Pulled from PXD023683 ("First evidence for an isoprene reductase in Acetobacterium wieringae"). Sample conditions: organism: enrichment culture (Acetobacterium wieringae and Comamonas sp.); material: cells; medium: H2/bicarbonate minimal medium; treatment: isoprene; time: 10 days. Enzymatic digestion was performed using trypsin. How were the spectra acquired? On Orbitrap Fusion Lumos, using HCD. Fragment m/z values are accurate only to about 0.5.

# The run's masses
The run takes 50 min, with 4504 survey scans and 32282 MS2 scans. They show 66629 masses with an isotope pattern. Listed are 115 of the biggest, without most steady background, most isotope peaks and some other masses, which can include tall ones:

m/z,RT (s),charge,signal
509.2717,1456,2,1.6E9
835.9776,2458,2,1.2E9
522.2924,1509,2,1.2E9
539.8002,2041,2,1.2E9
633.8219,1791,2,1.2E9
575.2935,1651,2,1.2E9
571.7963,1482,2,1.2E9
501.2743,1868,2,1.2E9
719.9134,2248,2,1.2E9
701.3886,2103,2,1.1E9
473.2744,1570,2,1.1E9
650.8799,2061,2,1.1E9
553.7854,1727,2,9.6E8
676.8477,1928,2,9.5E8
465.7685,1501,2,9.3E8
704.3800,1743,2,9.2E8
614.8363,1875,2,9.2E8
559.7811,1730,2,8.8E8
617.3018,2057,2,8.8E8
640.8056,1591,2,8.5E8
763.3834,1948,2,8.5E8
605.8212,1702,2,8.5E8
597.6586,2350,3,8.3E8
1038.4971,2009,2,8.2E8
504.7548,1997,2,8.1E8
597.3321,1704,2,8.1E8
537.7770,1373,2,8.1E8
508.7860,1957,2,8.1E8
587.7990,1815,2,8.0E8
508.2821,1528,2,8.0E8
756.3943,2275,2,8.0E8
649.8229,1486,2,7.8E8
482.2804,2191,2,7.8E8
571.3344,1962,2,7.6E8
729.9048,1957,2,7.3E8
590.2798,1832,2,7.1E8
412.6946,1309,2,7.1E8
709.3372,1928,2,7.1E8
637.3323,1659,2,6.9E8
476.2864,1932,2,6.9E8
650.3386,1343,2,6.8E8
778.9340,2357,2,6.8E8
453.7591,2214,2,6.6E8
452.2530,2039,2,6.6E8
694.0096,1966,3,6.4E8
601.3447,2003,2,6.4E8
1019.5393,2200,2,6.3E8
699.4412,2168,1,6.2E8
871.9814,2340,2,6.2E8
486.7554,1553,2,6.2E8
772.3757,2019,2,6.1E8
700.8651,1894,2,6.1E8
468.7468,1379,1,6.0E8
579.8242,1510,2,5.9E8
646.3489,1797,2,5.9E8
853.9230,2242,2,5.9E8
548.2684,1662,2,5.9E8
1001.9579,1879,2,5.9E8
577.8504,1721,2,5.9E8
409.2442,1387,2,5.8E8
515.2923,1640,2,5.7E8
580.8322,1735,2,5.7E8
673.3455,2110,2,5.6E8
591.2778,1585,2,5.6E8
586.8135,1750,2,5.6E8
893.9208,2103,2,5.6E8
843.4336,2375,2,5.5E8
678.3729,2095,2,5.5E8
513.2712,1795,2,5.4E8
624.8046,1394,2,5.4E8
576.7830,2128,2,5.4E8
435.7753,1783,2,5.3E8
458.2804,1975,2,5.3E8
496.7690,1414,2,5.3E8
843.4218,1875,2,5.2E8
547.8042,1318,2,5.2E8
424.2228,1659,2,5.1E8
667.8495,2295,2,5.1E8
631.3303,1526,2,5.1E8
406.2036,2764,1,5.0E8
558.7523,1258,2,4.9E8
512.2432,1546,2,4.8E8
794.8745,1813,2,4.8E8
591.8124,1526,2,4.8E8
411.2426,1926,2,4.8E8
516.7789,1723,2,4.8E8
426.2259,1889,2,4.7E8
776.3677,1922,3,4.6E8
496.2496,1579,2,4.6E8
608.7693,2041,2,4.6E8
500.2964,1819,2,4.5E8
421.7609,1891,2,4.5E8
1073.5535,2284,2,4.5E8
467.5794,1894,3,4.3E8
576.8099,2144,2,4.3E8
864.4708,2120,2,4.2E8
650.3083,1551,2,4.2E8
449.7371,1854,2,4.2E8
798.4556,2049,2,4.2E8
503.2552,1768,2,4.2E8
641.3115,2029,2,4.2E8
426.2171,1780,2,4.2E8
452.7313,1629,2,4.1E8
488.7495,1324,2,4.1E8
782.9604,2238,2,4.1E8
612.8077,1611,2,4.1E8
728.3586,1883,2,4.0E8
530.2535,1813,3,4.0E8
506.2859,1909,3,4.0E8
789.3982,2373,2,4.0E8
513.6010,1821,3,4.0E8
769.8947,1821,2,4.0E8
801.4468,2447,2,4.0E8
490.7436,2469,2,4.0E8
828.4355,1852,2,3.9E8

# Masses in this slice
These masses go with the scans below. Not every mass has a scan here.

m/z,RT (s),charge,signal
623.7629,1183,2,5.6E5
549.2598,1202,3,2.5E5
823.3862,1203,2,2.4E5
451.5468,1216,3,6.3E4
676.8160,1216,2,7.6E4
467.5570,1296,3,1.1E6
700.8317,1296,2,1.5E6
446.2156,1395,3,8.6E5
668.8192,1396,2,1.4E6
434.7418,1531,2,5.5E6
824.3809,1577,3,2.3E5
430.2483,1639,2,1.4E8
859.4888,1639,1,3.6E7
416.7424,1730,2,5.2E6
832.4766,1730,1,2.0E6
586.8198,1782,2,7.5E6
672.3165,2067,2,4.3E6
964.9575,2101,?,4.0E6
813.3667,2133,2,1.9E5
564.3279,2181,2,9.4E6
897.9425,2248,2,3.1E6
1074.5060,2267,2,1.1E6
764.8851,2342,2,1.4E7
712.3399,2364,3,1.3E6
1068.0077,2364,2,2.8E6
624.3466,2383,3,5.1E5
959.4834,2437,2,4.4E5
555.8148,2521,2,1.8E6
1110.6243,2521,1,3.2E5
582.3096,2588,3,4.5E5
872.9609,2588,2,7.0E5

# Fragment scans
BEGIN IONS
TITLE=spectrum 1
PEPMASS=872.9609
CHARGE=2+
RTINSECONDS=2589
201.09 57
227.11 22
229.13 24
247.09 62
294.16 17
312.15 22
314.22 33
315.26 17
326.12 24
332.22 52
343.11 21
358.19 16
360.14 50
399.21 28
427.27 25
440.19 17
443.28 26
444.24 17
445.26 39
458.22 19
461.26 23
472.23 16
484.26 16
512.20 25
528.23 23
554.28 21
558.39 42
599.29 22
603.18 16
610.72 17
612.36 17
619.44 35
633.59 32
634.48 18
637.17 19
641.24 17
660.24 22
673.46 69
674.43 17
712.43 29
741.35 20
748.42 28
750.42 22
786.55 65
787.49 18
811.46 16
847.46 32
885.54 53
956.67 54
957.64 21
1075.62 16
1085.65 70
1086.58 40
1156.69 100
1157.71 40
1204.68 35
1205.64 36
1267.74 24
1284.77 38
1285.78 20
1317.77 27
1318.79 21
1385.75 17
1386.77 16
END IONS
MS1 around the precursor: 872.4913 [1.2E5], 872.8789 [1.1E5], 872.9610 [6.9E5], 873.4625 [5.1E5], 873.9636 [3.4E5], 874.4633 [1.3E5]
Assignments:
445.26	y4
558.39	y5 +I
673.46	y6 +D
786.55	y7 +I
885.54	y8 +V
956.67	y9 +A
1085.65	y10 +E
1156.69	y11 +A
1284.77	y12 +Q
1385.75	y13 +T
750.42	y14++ +L
247.09	b2 +MD
360.14	b3 +L
461.26	b4 +T
660.24	b6 +QA
314.22	y3-H2O
427.27	y4-H2O
1267.74	y12-NH3
229.13	b2-H2O
332.22	y3 or a3
443.28	b4-H2O or y8++
674.43	y6 13C
787.49	y7 13C
957.64	y9 13C
1086.58	y10 13C
1157.71	y11 13C
1285.78	y12 13C
1386.77	y13 13C
Best hit: MDLTQAEAVIDIINAK - confident, 99%

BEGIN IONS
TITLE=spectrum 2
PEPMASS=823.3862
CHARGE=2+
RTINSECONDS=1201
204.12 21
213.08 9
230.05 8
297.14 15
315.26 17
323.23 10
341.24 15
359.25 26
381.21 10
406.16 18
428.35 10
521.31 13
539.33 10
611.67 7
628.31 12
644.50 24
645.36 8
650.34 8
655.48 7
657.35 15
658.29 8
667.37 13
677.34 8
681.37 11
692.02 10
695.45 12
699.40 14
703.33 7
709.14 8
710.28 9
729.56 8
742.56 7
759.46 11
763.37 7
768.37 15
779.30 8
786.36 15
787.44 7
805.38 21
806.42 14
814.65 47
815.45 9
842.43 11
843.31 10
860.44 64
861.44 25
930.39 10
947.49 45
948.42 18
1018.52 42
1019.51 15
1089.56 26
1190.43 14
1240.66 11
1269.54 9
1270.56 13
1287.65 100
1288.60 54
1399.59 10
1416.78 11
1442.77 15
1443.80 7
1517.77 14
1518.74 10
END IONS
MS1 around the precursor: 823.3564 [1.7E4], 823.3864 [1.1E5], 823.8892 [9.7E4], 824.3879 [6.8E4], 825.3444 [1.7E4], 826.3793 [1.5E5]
Assignments:
204.12	y2 +GK
406.16	y4 +SD
521.31	y5 +D
763.37	y7 +NQ
860.44	y8 +P
947.49	y9 +S
1018.52	y10 +A
1089.56	y11 +A
1287.65	y13 +PT
644.50	y13++
1416.78	y14 +E
709.14	y14++
1517.77	y15 +T
759.46	y15++
359.25	b3 +KTE
628.31	b6 +PTA
699.40	b7 +A
786.36	b8 +S
1240.66	b12
1442.77	b14 +SD
842.43	y8-H2O
930.39	y9-NH3
341.24	b3-H2O
539.33	b5-H2O
681.37	b7-H2O
768.37	b8-H2O
655.48	b13-H2O++
428.35	a4
814.65	precursor-H2O++
787.44	b8 13C
861.44	y8 13C
948.42	y9 13C
1019.51	y10 13C
1288.60	y13 13C
1443.80	b14 13C
1518.74	y15 13C
Best hit: KTEPTAASPNQDSDGK - confident, 99%

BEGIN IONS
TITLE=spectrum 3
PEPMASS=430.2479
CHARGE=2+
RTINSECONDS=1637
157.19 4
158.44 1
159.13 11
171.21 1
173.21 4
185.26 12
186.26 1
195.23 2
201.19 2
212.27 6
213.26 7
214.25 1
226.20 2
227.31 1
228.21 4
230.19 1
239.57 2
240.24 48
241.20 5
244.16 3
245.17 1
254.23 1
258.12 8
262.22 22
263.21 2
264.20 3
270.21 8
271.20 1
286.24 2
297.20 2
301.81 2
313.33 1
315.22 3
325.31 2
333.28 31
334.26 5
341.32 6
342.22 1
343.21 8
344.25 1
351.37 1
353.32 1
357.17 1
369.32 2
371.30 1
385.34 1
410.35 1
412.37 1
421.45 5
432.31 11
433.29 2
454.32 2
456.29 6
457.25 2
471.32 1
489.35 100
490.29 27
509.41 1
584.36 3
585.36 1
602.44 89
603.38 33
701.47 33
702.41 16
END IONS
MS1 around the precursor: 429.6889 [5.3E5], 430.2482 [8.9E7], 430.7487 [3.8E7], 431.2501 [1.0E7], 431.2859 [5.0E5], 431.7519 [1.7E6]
Assignments:
262.22	y2 +DK
333.28	y3 +A
432.31	y4 +V
489.35	y5 +G
602.44	y6 +L
701.47	y7 +V
159.13	b2 +GT
258.12	b3 +V
244.16	y2-H2O
315.22	y3-H2O
584.36	y6-H2O
240.24	b3-H2O
421.45	precursor-H2O++
433.29	y4 13C
490.29	y5 13C
603.38	y6 13C
702.41	y7 13C
Best hit: GTVLGVADK - confident, 99%

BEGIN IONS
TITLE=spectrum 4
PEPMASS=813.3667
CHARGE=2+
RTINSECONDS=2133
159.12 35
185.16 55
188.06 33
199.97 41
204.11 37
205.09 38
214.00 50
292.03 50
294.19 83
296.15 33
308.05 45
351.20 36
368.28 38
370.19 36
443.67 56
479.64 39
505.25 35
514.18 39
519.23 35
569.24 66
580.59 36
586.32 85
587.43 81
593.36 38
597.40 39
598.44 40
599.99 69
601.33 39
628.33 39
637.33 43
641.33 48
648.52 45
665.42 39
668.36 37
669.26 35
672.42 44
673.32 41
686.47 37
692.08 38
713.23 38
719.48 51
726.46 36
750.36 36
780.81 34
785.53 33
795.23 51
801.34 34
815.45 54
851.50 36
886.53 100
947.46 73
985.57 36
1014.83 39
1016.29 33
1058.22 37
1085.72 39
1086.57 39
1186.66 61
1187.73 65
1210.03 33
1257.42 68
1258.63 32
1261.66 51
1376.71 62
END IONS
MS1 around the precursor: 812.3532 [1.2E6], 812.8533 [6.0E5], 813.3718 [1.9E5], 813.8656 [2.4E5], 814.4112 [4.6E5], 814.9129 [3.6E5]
Assignments:
205.09	y1 +W
368.28	y2 +Y
641.33	y5 +ESG
648.52	y11++
597.40	b5
668.36	b6 +A
815.45	b7 +F
886.53	b8 +A
985.57	b9 +V
159.12	imm W
Best hit: TQTHEAFAVESGYW - confident, 99%

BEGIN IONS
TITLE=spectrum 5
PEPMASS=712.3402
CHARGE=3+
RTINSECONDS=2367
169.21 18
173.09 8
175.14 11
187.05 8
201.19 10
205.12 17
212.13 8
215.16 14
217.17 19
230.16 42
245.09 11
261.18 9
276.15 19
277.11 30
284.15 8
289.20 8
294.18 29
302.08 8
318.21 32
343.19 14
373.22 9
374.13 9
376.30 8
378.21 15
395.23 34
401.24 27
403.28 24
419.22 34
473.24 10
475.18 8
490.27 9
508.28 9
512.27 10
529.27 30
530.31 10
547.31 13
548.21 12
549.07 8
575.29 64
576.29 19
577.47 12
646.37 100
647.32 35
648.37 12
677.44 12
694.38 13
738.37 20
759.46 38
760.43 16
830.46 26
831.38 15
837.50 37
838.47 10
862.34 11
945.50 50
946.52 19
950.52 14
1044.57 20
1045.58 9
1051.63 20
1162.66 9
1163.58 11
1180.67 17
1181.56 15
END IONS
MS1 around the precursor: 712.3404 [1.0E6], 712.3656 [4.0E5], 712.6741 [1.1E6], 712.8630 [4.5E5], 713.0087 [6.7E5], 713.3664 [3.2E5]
Assignments:
175.14	y1 +R
403.28	y3 +VE
575.29	y5 +GD
646.37	y6 +A
759.46	y7 +I
830.46	y8 +A
945.50	y9 +D
473.24	y9++
1044.57	y10 +V
201.19	b2 +VT
302.08	b3 +T
862.34	b7
284.15	b3-H2O
173.09	a2
576.29	y5 13C
647.32	y6 13C
760.43	y7 13C
831.38	y8 13C
946.52	y9 13C
1045.58	y10 13C
Best hit: VTTMDWQTQVDAIAGDVER - confident, 99%

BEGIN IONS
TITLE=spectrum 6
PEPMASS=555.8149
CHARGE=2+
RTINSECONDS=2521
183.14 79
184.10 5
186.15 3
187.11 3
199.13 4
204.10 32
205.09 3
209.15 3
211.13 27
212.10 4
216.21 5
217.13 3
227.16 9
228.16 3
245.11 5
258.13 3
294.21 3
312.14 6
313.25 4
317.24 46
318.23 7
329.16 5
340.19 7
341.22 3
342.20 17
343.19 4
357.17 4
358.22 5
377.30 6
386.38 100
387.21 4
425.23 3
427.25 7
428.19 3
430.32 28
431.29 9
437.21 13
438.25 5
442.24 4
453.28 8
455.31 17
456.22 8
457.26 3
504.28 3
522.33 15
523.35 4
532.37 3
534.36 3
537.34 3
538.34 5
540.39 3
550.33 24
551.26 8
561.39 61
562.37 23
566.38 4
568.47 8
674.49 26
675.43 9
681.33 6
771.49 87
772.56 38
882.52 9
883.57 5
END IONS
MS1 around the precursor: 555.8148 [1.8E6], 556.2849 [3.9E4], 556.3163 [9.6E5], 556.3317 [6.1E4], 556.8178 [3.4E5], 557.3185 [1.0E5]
Assignments:
204.10	y2 +GK
317.24	y3 +L
430.32	y4 +I
561.39	y5 +M
674.49	y6 +I
771.49	y7 +P
386.38	y7++
211.13	b2 +(pyro)-QV
340.19	b3 +E
437.21	b4 +P
550.33	b5 +I
681.33	b6 +M
186.15	y2-H2O
187.11	y2-NH3
882.52	y8-H2O
532.37	b5-H2O
183.14	a2
312.14	a3
522.33	a5
431.29	y4 13C
438.25	b4 13C
551.26	b5 13C
562.37	y5 13C
675.43	y6 13C
772.56	y7 13C
Best hit: (pyro)-QVEPIMILGK - confident, 99%

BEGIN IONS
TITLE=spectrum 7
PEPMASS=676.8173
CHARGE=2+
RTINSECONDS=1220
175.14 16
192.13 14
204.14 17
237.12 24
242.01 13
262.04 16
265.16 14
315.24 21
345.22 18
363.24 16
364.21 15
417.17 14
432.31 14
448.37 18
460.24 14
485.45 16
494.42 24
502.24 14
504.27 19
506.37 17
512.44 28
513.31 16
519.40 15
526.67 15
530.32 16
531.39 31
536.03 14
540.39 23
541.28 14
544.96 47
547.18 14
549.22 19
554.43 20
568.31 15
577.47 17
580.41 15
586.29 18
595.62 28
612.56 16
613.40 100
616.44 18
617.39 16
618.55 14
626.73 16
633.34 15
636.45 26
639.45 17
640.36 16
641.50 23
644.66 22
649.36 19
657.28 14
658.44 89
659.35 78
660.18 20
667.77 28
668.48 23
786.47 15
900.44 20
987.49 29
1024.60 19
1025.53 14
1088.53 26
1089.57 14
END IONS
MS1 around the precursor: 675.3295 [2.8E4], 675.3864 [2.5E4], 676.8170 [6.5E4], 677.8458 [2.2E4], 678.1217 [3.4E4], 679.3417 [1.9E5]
Assignments:
204.14	y2 +GK
540.39	y5 +HQA
639.45	y6 +V
786.47	y7 +M(ox)
900.44	y8 +N
987.49	y9 +S
494.42	y9++
1088.53	y10 +T
544.96	y10++
265.16	b2 +YT
549.22	b5-H2O
237.12	a2
667.77	precursor-H2O++
1089.57	y10 13C
Best hit: YTTSNM(ox)VHQAGK - confident, 99%

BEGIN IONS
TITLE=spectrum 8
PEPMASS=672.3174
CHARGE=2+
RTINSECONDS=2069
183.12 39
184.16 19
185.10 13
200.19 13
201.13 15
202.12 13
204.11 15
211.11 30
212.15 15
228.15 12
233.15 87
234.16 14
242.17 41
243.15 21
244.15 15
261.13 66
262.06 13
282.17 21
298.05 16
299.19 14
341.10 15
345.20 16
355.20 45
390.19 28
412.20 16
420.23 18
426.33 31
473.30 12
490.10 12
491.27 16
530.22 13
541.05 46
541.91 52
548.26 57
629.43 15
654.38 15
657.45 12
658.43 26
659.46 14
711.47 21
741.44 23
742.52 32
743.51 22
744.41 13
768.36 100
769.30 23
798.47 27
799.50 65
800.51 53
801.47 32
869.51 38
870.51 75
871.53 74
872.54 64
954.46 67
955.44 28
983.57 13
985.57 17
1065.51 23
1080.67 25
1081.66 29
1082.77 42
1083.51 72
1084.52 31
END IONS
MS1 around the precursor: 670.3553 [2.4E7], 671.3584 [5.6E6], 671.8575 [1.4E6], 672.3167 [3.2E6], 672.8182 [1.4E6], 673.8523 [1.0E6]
Assignments:
204.11	y2 +GK
420.23	y4 +SE
491.27	y5 +A
548.26	y6 +G
711.47	y7 +Y
768.36	y8 +G
954.46	y9 +W
1083.51	y10 +E
261.13	b2 +FL
390.19	b3 +E
530.22	y6-H2O
1065.51	y10-H2O
233.15	a2
769.30	y8 13C
955.44	y9 13C
1084.52	y10 13C
Best hit: FLEWGYGASEGK - confident, 99%

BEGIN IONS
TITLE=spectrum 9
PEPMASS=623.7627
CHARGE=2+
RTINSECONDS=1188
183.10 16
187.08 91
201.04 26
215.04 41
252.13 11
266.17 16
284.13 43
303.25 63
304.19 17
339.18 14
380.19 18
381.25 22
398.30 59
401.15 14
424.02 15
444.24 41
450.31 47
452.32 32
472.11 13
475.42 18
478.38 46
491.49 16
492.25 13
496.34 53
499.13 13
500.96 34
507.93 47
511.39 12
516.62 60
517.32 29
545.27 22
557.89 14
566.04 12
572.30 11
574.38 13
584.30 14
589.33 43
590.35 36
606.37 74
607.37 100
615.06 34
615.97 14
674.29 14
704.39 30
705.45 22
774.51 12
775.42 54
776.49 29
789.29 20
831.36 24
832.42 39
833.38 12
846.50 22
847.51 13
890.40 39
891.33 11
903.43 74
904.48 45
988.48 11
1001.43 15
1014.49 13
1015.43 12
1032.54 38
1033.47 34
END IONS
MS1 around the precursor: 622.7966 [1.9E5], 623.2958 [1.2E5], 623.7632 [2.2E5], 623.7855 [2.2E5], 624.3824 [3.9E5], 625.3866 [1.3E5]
Assignments:
444.24	y5
545.27	y6 +T
674.29	y7 +E
789.29	y8 +D
890.40	y9 +T
1001.43	y10-NH3
339.18	b3-H2O
201.04	a2
615.06	precursor-H2O++
891.33	y9 13C
Best hit: EVQTDETGSSGH - fairly confident, 90%

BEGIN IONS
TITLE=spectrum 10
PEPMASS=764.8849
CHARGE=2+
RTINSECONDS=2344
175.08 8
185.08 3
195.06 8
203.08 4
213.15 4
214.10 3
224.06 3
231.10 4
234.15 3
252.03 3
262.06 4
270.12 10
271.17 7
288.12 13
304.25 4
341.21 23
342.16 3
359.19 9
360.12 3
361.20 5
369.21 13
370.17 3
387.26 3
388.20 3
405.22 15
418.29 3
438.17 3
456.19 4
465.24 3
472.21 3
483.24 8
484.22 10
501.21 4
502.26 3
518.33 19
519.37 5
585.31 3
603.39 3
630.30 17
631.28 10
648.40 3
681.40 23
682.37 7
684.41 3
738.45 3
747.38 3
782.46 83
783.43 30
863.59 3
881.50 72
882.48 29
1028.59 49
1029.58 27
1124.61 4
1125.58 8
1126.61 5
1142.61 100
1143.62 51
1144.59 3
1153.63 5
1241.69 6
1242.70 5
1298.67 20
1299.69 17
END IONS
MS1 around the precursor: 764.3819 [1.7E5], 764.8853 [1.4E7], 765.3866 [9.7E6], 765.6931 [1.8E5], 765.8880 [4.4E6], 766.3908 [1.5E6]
Assignments:
175.08	y1 +R
304.25	y2 +E
405.22	y3 +T
518.33	y4 +L
681.40	y5 +Y
782.46	y6 +T
881.50	y7 +V
1028.59	y8 +F
1142.61	y9 +N
1241.69	y10 +V
1298.67	y11 +G
231.10	b2 +ET
288.12	b3 +G
501.21	b5 +VN
648.40	b6 +F
747.38	b7 +V
863.59	y7-H2O
1125.58	y9-NH3
213.15	b2-H2O
270.12	b3-H2O
369.21	b4-H2O
483.24	b5-H2O
484.22	b5-NH3
630.30	b6-H2O
203.08	a2
359.19	a4
519.37	y4 13C
682.37	y5 13C
783.43	y6 13C
882.48	y7 13C
1029.58	y8 13C
1126.61	y9-NH3 13C
1143.62	y9 13C
1242.70	y10 13C
1299.69	y11 13C
Best hit: ETGVNFVTYLTER - confident, 99%

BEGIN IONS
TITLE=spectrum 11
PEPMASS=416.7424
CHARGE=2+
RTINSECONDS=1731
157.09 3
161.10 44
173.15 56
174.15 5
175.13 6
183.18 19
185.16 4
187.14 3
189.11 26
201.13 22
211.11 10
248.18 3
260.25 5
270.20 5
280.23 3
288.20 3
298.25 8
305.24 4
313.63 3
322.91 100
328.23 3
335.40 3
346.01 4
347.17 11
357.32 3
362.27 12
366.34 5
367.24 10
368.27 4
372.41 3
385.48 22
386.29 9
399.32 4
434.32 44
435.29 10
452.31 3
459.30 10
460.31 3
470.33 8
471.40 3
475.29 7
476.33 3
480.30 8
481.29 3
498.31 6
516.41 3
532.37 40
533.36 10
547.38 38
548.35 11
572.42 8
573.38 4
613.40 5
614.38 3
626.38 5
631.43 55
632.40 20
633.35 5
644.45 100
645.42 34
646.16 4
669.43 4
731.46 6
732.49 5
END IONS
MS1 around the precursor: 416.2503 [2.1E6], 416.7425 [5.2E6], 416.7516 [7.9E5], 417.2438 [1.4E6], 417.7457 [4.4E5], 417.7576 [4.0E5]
Assignments:
260.25	y2 +LK
347.17	y3 +S
434.32	y4 +S
547.38	y5 +L
644.45	y6 +P
322.91	y6++
731.46	y7 +S
189.11	b2 +TS
399.32	b4 +PL
626.38	y6-H2O
161.10	a2
435.29	y4 13C
548.35	y5 13C
645.42	y6 13C
Best hit: TSPLSSLK - confident, 99%

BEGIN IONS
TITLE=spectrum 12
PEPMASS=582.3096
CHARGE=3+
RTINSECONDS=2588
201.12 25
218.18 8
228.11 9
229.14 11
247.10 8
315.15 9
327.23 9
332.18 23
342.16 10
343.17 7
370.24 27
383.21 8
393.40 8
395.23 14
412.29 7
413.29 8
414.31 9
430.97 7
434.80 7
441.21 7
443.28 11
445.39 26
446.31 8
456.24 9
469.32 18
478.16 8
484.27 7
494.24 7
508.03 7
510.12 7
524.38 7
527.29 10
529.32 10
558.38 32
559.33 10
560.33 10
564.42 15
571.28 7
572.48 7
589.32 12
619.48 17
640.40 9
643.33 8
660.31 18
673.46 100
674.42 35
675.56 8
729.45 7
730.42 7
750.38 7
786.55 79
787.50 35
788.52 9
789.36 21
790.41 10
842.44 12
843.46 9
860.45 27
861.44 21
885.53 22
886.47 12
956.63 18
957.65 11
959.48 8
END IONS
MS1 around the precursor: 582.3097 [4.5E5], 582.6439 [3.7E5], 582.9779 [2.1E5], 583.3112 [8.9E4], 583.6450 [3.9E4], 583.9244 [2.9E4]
The same neutral mass as scan 1, at another charge and at about the same time. Recurring here: scan 1's b2, b6, y4, y5, y6, y7, y8 and y9.
Assignments:
218.18	y2 +AK
445.39	y4 +IN
558.38	y5 +I
673.46	y6 +D
786.55	y7 +I
885.53	y8 +V
956.63	y9 +A
247.10	b2 +MD
589.32	b5 +LTQ
660.31	b6 +A
789.36	b7 +E
860.45	b8 +A
430.97	b8++
959.48	b9 +V
229.14	b2-H2O
342.16	b3-H2O
571.28	b5-H2O
842.44	b8-H2O
332.18	y3 or a3
443.28	y8++ or b4-H2O
643.33	b6-NH3 or y12++
446.31	y4 13C
559.33	y5 13C
674.42	y6 13C
787.50	y7 13C
790.41	b7 13C
886.47	y8 13C
957.65	y9 13C
Best hit: MDLTQAEAVIDIINAK - confident, 99%

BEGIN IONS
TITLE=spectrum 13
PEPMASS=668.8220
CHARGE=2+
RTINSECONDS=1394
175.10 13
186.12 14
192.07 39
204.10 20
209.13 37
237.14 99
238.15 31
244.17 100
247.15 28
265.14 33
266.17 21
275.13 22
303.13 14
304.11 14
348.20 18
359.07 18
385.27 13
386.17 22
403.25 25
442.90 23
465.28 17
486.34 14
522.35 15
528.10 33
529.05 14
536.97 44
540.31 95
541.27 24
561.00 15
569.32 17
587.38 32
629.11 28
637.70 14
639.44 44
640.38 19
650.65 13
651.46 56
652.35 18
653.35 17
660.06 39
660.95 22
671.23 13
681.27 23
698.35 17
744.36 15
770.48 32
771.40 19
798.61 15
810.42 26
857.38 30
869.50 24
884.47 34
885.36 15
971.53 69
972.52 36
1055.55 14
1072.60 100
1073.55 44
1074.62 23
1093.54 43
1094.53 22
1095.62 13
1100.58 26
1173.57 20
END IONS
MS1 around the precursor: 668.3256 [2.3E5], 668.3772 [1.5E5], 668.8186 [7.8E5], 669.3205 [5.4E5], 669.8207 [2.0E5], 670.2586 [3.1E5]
Compared with scan 7, the neutral mass is about 15.99 Da lighter. Recurring here: scan 7's b2, y2, y5 and y6. Shifted by that mass, divided by the ion's charge: that scan's y7 to 770.48, y8 to 884.47, y9 to 971.53, y9++ to 486.34, y10 to 1072.60.
Assignments:
204.10	y2 +GK
275.13	y3 +A
403.25	y4 +Q
540.31	y5 +H
639.44	y6 +V
770.48	y7 +M
884.47	y8 +N
442.90	y8++
971.53	y9 +S
486.34	y9++
1072.60	y10 +T
536.97	y10++
1173.57	y11 +T
587.38	y11++
265.14	b2 +YT
698.35	b6
186.12	y2-H2O
385.27	y4-H2O
522.35	y5-H2O
1055.55	y10-NH3
247.15	b2-H2O
348.20	b3-H2O
681.27	b6-NH3
237.14	a2
386.17	y4-NH3 or y7++
660.06	precursor-H2O++
541.27	y5 13C
640.38	y6 13C
771.40	y7 13C
885.36	y8 13C
972.52	y9 13C
1073.55	y10 13C
Best hit: YTTSNMVHQAGK - confident, 99%

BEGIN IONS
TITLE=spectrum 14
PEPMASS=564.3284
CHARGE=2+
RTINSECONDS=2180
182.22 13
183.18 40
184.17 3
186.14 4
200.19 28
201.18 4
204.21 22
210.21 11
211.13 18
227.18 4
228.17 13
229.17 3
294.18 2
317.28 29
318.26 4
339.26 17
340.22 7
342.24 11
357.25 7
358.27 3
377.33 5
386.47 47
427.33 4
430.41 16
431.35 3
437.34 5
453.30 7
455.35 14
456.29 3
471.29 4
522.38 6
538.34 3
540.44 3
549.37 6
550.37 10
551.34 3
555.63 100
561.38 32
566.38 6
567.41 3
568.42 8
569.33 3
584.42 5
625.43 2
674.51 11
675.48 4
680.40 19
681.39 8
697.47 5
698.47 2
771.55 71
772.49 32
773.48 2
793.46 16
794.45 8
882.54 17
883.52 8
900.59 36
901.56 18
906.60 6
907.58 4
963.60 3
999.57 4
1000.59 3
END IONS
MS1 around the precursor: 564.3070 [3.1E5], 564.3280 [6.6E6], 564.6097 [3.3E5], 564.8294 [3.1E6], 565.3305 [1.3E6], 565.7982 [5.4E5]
Relative to scan 6, this peptide measures about 17.03 Da heavier. Recurring here: scan 6's y2, y3, y4, y5, y6, y7 and y7++. Shifted by that mass: that scan's b2 to 228.17, b3 to 357.25, b5 to 567.41.
Assignments:
204.21	y2 +GK
317.28	y3 +L
430.41	y4 +I
561.38	y5 +M
674.51	y6 +I
771.55	y7 +P
386.47	y7++
900.59	y8 +E
999.57	y9 +V
228.17	b2 +QV
357.25	b3 +E
567.41	b5 +PI
186.14	y2-H2O
882.54	y8-H2O
210.21	b2-H2O
211.13	b2-NH3
339.26	b3-H2O
437.34	b4-NH3
549.37	b5-H2O
550.37	b5-NH3
680.40	b6-H2O
793.46	b7-H2O
906.60	b8-H2O
963.60	b9-H2O
200.19	a2
555.63	precursor-H2O++
431.35	y4 13C
551.34	b5-NH3 13C
675.48	y6 13C
772.49	y7 13C
901.56	y8 13C
1000.59	y9 13C
Best hit: QVEPIMILGK - confident, 99%

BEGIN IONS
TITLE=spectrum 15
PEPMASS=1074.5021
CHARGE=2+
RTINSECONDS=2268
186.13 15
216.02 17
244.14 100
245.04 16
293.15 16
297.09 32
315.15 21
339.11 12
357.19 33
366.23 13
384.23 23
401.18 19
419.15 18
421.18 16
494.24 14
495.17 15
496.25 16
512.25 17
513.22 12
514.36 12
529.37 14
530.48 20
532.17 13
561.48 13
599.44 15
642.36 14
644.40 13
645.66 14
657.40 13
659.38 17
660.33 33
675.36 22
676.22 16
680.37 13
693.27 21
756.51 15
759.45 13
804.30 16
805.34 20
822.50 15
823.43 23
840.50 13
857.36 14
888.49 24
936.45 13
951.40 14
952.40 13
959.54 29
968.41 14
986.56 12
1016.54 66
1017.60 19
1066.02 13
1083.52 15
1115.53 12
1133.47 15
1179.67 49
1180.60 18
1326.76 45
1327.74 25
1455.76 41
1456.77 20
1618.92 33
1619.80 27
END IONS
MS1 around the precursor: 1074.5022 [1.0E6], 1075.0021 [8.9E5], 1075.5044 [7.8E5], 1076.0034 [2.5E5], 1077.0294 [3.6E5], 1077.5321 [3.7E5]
Assignments:
244.14	y2 +PK
357.19	y3 +I
599.44	y5 +EI
888.49	y8 +GMT
959.54	y9 +A
1016.54	y10 +G
1179.67	y11 +Y
1326.76	y12 +F
1455.76	y13 +E
1618.92	y14 +Y
315.15	b3 +EGQ
693.27	b6 +SQY
297.09	b3-H2O
384.23	b4-H2O
512.25	b5-H2O
675.36	b6-H2O
804.30	b7-H2O
805.34	b7-NH3
951.40	b8-H2O
1115.53	b9-NH3
1017.60	y10 13C
1180.60	y11 13C
1327.74	y12 13C
1456.77	y13 13C
1619.80	y14 13C
Best hit: EGQSQYEFYGAGMTEIIPK - confident, 99%

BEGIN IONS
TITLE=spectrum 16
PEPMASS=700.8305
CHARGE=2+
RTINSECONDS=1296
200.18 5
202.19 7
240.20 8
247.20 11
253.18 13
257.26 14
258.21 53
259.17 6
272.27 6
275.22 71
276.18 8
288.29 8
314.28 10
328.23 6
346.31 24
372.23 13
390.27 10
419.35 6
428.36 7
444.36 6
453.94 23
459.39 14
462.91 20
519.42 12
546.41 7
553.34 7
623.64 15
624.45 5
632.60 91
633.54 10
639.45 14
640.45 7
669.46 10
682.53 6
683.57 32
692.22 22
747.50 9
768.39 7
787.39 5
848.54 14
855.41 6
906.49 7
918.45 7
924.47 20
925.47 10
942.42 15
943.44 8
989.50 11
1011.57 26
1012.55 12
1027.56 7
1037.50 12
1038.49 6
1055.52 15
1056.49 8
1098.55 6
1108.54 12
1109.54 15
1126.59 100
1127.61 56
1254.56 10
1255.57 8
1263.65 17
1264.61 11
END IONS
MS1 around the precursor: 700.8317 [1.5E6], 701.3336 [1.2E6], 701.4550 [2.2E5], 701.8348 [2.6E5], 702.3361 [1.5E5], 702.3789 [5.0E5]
Assignments:
346.31	y3 +AQK
459.39	y4 +L
546.41	y5 +S
747.50	y7 +NS
848.54	y8 +T
1011.57	y9 +Y
1126.59	y10 +D
1263.65	y11 +H
632.60	y11++
390.27	b3 +HHD
553.34	b4 +Y
768.39	b6 +TN
855.41	b7 +S
428.36	b7++
942.42	b8 +S
1055.52	b9 +L
1254.56	b11 +AQ
258.21	y2-NH3
328.23	y3-H2O
372.23	b3-H2O
924.47	b8-H2O
1037.50	b9-H2O
247.20	a2
1027.56	a9
1098.55	a10
257.26	y2-H2O or b2-H2O
275.22	y2 or b2
1108.54	b10-H2O or y10-H2O
1109.54	b10-NH3 or y10-NH3
692.22	precursor-H2O++
925.47	b8-H2O 13C
943.44	b8 13C
1012.55	y9 13C
1056.49	b9 13C
1127.61	y10 13C
1255.57	b11 13C
1264.61	y11 13C
Best hit: HHDYTNSSLAQK - confident, 99%

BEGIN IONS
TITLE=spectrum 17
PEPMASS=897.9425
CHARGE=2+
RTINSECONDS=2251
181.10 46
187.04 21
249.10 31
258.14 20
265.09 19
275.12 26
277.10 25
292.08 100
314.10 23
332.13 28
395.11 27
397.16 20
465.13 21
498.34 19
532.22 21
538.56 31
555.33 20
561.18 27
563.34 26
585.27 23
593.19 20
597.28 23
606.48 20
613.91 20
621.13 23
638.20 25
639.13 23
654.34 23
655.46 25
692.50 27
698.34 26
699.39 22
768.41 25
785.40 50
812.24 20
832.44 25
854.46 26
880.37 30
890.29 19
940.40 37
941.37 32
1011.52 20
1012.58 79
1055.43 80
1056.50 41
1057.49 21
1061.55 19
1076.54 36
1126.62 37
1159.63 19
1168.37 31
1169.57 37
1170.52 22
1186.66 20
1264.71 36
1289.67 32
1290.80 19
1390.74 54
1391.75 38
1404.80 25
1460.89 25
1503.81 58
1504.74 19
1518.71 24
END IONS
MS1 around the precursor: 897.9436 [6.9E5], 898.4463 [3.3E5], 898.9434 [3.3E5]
Assignments:
597.28	y5
698.34	y6 +T
785.40	y7 +S
1011.52	y9 +LL
1126.62	y10 +D
1289.67	y11 +Y
1390.74	y12 +T
1503.81	y13 +I
292.08	b2 +YQ
768.41	y7-NH3
275.12	b2-NH3
1290.80	y11 13C
1391.75	y12 13C
1504.74	y13 13C
Best hit: YQITYDLLSTTYADK - confident, 99%

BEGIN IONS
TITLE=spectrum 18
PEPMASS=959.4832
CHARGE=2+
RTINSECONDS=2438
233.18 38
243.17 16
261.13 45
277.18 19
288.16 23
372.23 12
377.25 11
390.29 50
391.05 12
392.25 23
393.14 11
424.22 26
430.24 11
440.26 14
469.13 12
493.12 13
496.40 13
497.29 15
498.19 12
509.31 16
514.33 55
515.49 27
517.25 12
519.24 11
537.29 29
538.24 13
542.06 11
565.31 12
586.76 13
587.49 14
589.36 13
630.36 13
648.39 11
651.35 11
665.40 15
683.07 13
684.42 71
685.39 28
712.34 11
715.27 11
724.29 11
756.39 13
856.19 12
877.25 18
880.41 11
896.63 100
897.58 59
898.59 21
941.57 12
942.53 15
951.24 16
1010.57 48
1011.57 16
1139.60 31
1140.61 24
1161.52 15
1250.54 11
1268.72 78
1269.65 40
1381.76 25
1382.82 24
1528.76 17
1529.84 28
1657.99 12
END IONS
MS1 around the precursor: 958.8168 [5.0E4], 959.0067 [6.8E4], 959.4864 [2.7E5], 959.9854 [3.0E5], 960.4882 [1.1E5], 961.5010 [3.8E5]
Assignments:
288.16	y2 +IR
514.33	y4 +PE
684.42	y6 +GL
896.63	y8 +PD
1010.57	y9 +N
1139.60	y10 +E
1268.72	y11 +E
1381.76	y12 +I
1528.76	y13 +F
261.13	b2 +IF
390.29	b3 +E
537.29	b4 +F
496.40	y4-H2O
497.29	y4-NH3
243.17	b2-H2O
372.23	b3-H2O
519.24	b4-H2O
233.18	a2
509.31	a4
880.41	a7
538.24	b4 13C
685.39	y6 13C
897.58	y8 13C
1011.57	y9 13C
1140.61	y10 13C
1269.65	y11 13C
1382.82	y12 13C
Best hit: IFEFIEENPDGLPEIR - confident, 99%

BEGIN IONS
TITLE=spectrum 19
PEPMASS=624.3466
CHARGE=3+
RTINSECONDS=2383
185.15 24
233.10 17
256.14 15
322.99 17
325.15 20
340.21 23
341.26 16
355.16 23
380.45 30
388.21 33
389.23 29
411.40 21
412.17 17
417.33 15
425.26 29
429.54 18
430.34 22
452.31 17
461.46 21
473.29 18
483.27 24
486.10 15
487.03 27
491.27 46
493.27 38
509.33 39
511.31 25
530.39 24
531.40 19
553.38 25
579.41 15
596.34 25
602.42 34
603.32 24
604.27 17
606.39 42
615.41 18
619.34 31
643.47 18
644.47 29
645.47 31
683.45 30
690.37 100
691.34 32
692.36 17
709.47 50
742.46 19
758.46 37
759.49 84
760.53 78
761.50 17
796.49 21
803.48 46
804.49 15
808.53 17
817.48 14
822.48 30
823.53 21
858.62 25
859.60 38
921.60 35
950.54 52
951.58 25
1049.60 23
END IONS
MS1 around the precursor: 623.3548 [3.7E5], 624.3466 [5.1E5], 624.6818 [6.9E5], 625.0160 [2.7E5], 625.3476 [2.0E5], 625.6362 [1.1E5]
Assignments:
491.27	y5
619.34	y6 +Q
690.37	y7 +A
803.48	y8 +I
950.54	y9 +F
1049.60	y10 +V
808.53	y15++
185.15	b2 +IA
256.14	b3 +A
483.27	b5 +IN
709.47	b7 +PE
822.48	b8 +I
921.60	b9 +V
461.46	b9++
473.29	y5-H2O
452.31	b9-H2O++
691.34	y7 13C
951.58	y9 13C
Best hit: IAAINPEIVFIAQGSEAK - confident, 99%

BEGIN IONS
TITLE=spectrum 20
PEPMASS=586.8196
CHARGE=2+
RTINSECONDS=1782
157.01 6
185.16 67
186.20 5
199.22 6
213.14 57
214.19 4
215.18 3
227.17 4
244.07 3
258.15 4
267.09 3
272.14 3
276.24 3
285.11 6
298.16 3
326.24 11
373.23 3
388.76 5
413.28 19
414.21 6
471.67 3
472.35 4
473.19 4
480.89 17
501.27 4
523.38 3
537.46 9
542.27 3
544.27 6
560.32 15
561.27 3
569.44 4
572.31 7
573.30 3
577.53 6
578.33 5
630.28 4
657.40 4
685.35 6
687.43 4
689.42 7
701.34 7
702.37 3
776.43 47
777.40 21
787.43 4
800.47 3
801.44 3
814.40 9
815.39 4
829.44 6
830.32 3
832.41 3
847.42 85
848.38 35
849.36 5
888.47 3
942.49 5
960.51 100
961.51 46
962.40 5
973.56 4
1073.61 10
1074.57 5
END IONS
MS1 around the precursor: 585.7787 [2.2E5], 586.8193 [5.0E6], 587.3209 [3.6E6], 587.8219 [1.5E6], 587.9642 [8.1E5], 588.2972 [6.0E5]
Assignments:
276.24	y2 +EK
413.28	y3 +H
560.32	y4 +F
689.42	y5 +E
776.43	y6 +S
388.76	y6++
847.42	y7 +A
960.51	y8 +L
480.89	y8++
1073.61	y9 +L
537.46	y9++
213.14	b2 +VL
326.24	b3 +L
258.15	y2-H2O
542.27	y4-H2O
829.44	y7-H2O
942.49	y8-H2O
185.16	a2
414.21	y3 13C
561.27	y4 13C
777.40	y6 13C
848.38	y7 13C
961.51	y8 13C
1074.57	y9 13C
Best hit: VLLASEFHEK - confident, 99%

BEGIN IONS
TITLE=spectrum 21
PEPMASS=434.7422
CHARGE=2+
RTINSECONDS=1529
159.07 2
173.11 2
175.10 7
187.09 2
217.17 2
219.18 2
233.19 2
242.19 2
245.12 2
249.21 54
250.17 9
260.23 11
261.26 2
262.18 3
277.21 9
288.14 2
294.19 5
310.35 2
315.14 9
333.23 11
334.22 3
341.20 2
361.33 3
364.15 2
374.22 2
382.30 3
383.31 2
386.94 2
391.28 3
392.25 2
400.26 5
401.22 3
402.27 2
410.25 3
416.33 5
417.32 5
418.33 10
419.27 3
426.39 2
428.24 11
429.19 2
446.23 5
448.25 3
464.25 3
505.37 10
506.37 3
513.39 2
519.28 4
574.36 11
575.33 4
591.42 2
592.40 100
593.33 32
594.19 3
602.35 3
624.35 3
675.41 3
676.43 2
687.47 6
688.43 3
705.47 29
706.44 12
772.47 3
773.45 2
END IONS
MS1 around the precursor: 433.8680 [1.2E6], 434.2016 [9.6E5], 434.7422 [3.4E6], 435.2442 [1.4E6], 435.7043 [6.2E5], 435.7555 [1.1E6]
Assignments:
260.23	y2 +IK
361.33	y3 +T
418.33	y4 +G
505.37	y5 +S
592.40	y6 +S
705.47	y7 +L
277.21	b2 +YL
364.15	b3 +S
242.19	y2-H2O
400.26	y4-H2O
574.36	y6-H2O
687.47	y7-H2O
591.42	b6-H2O
249.21	a2
419.27	y4 13C
506.37	y5 13C
593.33	y6 13C
706.44	y7 13C
Best hit: YLSSGTIK - confident, 98%

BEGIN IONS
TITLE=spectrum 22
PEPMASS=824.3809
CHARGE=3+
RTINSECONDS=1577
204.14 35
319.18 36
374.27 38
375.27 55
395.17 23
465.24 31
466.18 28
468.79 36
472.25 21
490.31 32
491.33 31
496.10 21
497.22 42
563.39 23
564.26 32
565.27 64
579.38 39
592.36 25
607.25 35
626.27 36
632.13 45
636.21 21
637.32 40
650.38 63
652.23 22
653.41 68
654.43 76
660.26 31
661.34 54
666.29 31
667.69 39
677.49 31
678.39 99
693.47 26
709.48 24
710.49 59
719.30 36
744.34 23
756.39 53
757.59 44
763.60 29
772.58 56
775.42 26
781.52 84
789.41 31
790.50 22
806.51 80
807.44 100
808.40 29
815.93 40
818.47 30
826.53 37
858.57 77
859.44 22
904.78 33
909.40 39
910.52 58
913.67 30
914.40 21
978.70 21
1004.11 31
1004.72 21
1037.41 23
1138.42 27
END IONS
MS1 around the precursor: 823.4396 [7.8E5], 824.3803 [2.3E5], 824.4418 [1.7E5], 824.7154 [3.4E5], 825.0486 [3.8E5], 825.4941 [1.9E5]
Assignments:
204.14	y2 +GK
319.18	y3 +D
592.36	y6 +MAA
693.47	y7 +T
909.40	y9 +SE
1037.41	y10 +Q
1138.42	y11 +T
781.52	y15++
858.57	y17++ +PG
1004.11	y19++ +YQ
465.24	b4
756.39	b6 +YQ
910.52	b8 +PG
632.13	b11++ +HTN
667.69	b12++ +A
913.67	y18-H2O++
818.47	precursor-H2O+++
Best hit: LDVHYQPGHTNATQSETMAADGK - confident, 99%

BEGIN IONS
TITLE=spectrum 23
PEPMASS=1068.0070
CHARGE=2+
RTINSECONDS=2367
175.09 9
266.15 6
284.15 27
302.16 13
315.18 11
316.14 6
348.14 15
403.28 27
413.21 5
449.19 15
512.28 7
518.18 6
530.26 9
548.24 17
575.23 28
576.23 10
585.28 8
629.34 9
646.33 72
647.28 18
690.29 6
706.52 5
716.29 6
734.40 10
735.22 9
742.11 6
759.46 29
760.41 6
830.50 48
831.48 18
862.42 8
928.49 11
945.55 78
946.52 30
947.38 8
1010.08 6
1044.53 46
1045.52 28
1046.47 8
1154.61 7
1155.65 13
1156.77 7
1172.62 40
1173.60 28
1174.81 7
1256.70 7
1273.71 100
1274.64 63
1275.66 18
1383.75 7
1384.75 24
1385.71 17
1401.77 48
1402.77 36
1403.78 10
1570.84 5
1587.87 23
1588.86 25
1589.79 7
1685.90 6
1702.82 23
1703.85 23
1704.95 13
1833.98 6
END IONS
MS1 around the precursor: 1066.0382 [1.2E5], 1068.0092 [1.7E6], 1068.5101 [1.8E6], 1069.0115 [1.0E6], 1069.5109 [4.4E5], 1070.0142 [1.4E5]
Same neutral mass as scan 5, at another charge and at about the same time. The peaks in common include that scan's y1, y3, y5, y6, y7, y8, y9 and y10.
Assignments:
175.09	y1 +R
403.28	y3 +VE
518.18	y4 +D
575.23	y5 +G
646.33	y6 +A
759.46	y7 +I
830.50	y8 +A
945.55	y9 +D
1044.53	y10 +V
1172.62	y11 +Q
1273.71	y12 +T
1401.77	y13 +Q
1587.87	y14 +W
1702.82	y15 +D
1833.98	y16 +M
302.16	b3 +VTT
548.24	b5 +MD
734.40	b6 +W
862.42	b7 +Q
629.34	y6-NH3
928.49	y9-NH3
1154.61	y11-H2O
1155.65	y11-NH3
1256.70	y12-NH3
1383.75	y13-H2O
1384.75	y13-NH3
1570.84	y14-NH3
1685.90	y15-NH3
284.15	b3-H2O
530.26	b5-H2O
716.29	b6-H2O
706.52	a6
576.23	y5 13C
647.28	y6 13C
760.41	y7 13C
831.48	y8 13C
1045.52	y10 13C
1156.77	y11-NH3 13C
1274.64	y12 13C
1385.71	y13-NH3 13C
1402.77	y13 13C
1588.86	y14 13C
1703.85	y15 13C
Best hit: VTTMDWQTQVDAIAGDVER - confident, 99%

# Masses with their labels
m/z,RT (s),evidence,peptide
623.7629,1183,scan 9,EVQTDETGSSGH
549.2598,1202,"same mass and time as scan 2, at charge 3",KTEPTAASPNQDSDGK
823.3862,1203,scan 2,KTEPTAASPNQDSDGK
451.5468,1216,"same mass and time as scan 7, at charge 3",YTTSNM(ox)VHQAGK
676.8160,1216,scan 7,YTTSNM(ox)VHQAGK
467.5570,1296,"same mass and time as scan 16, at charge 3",HHDYTNSSLAQK
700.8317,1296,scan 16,HHDYTNSSLAQK
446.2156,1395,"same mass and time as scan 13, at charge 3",YTTSNMVHQAGK
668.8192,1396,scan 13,YTTSNMVHQAGK
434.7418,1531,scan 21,YLSSGTIK
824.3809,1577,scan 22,LDVHYQPGHTNATQSETMAADGK
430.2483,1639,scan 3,GTVLGVADK
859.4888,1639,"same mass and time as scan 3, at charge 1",GTVLGVADK
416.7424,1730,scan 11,TSPLSSLK
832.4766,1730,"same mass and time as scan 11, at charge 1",TSPLSSLK
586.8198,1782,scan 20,VLLASEFHEK
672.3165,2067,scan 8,FLEWGYGASEGK
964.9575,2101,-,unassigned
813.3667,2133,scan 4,TQTHEAFAVESGYW
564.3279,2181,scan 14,QVEPIMILGK
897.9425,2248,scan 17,YQITYDLLSTTYADK
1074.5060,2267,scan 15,EGQSQYEFYGAGMTEIIPK
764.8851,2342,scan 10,ETGVNFVTYLTER
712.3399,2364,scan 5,VTTMDWQTQVDAIAGDVER
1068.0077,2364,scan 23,VTTMDWQTQVDAIAGDVER
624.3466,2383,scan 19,IAAINPEIVFIAQGSEAK
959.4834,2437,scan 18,IFEFIEENPDGLPEIR
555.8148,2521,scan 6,(pyro)-QVEPIMILGK
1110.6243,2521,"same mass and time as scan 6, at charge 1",(pyro)-QVEPIMILGK
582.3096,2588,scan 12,MDLTQAEAVIDIINAK
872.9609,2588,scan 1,MDLTQAEAVIDIINAK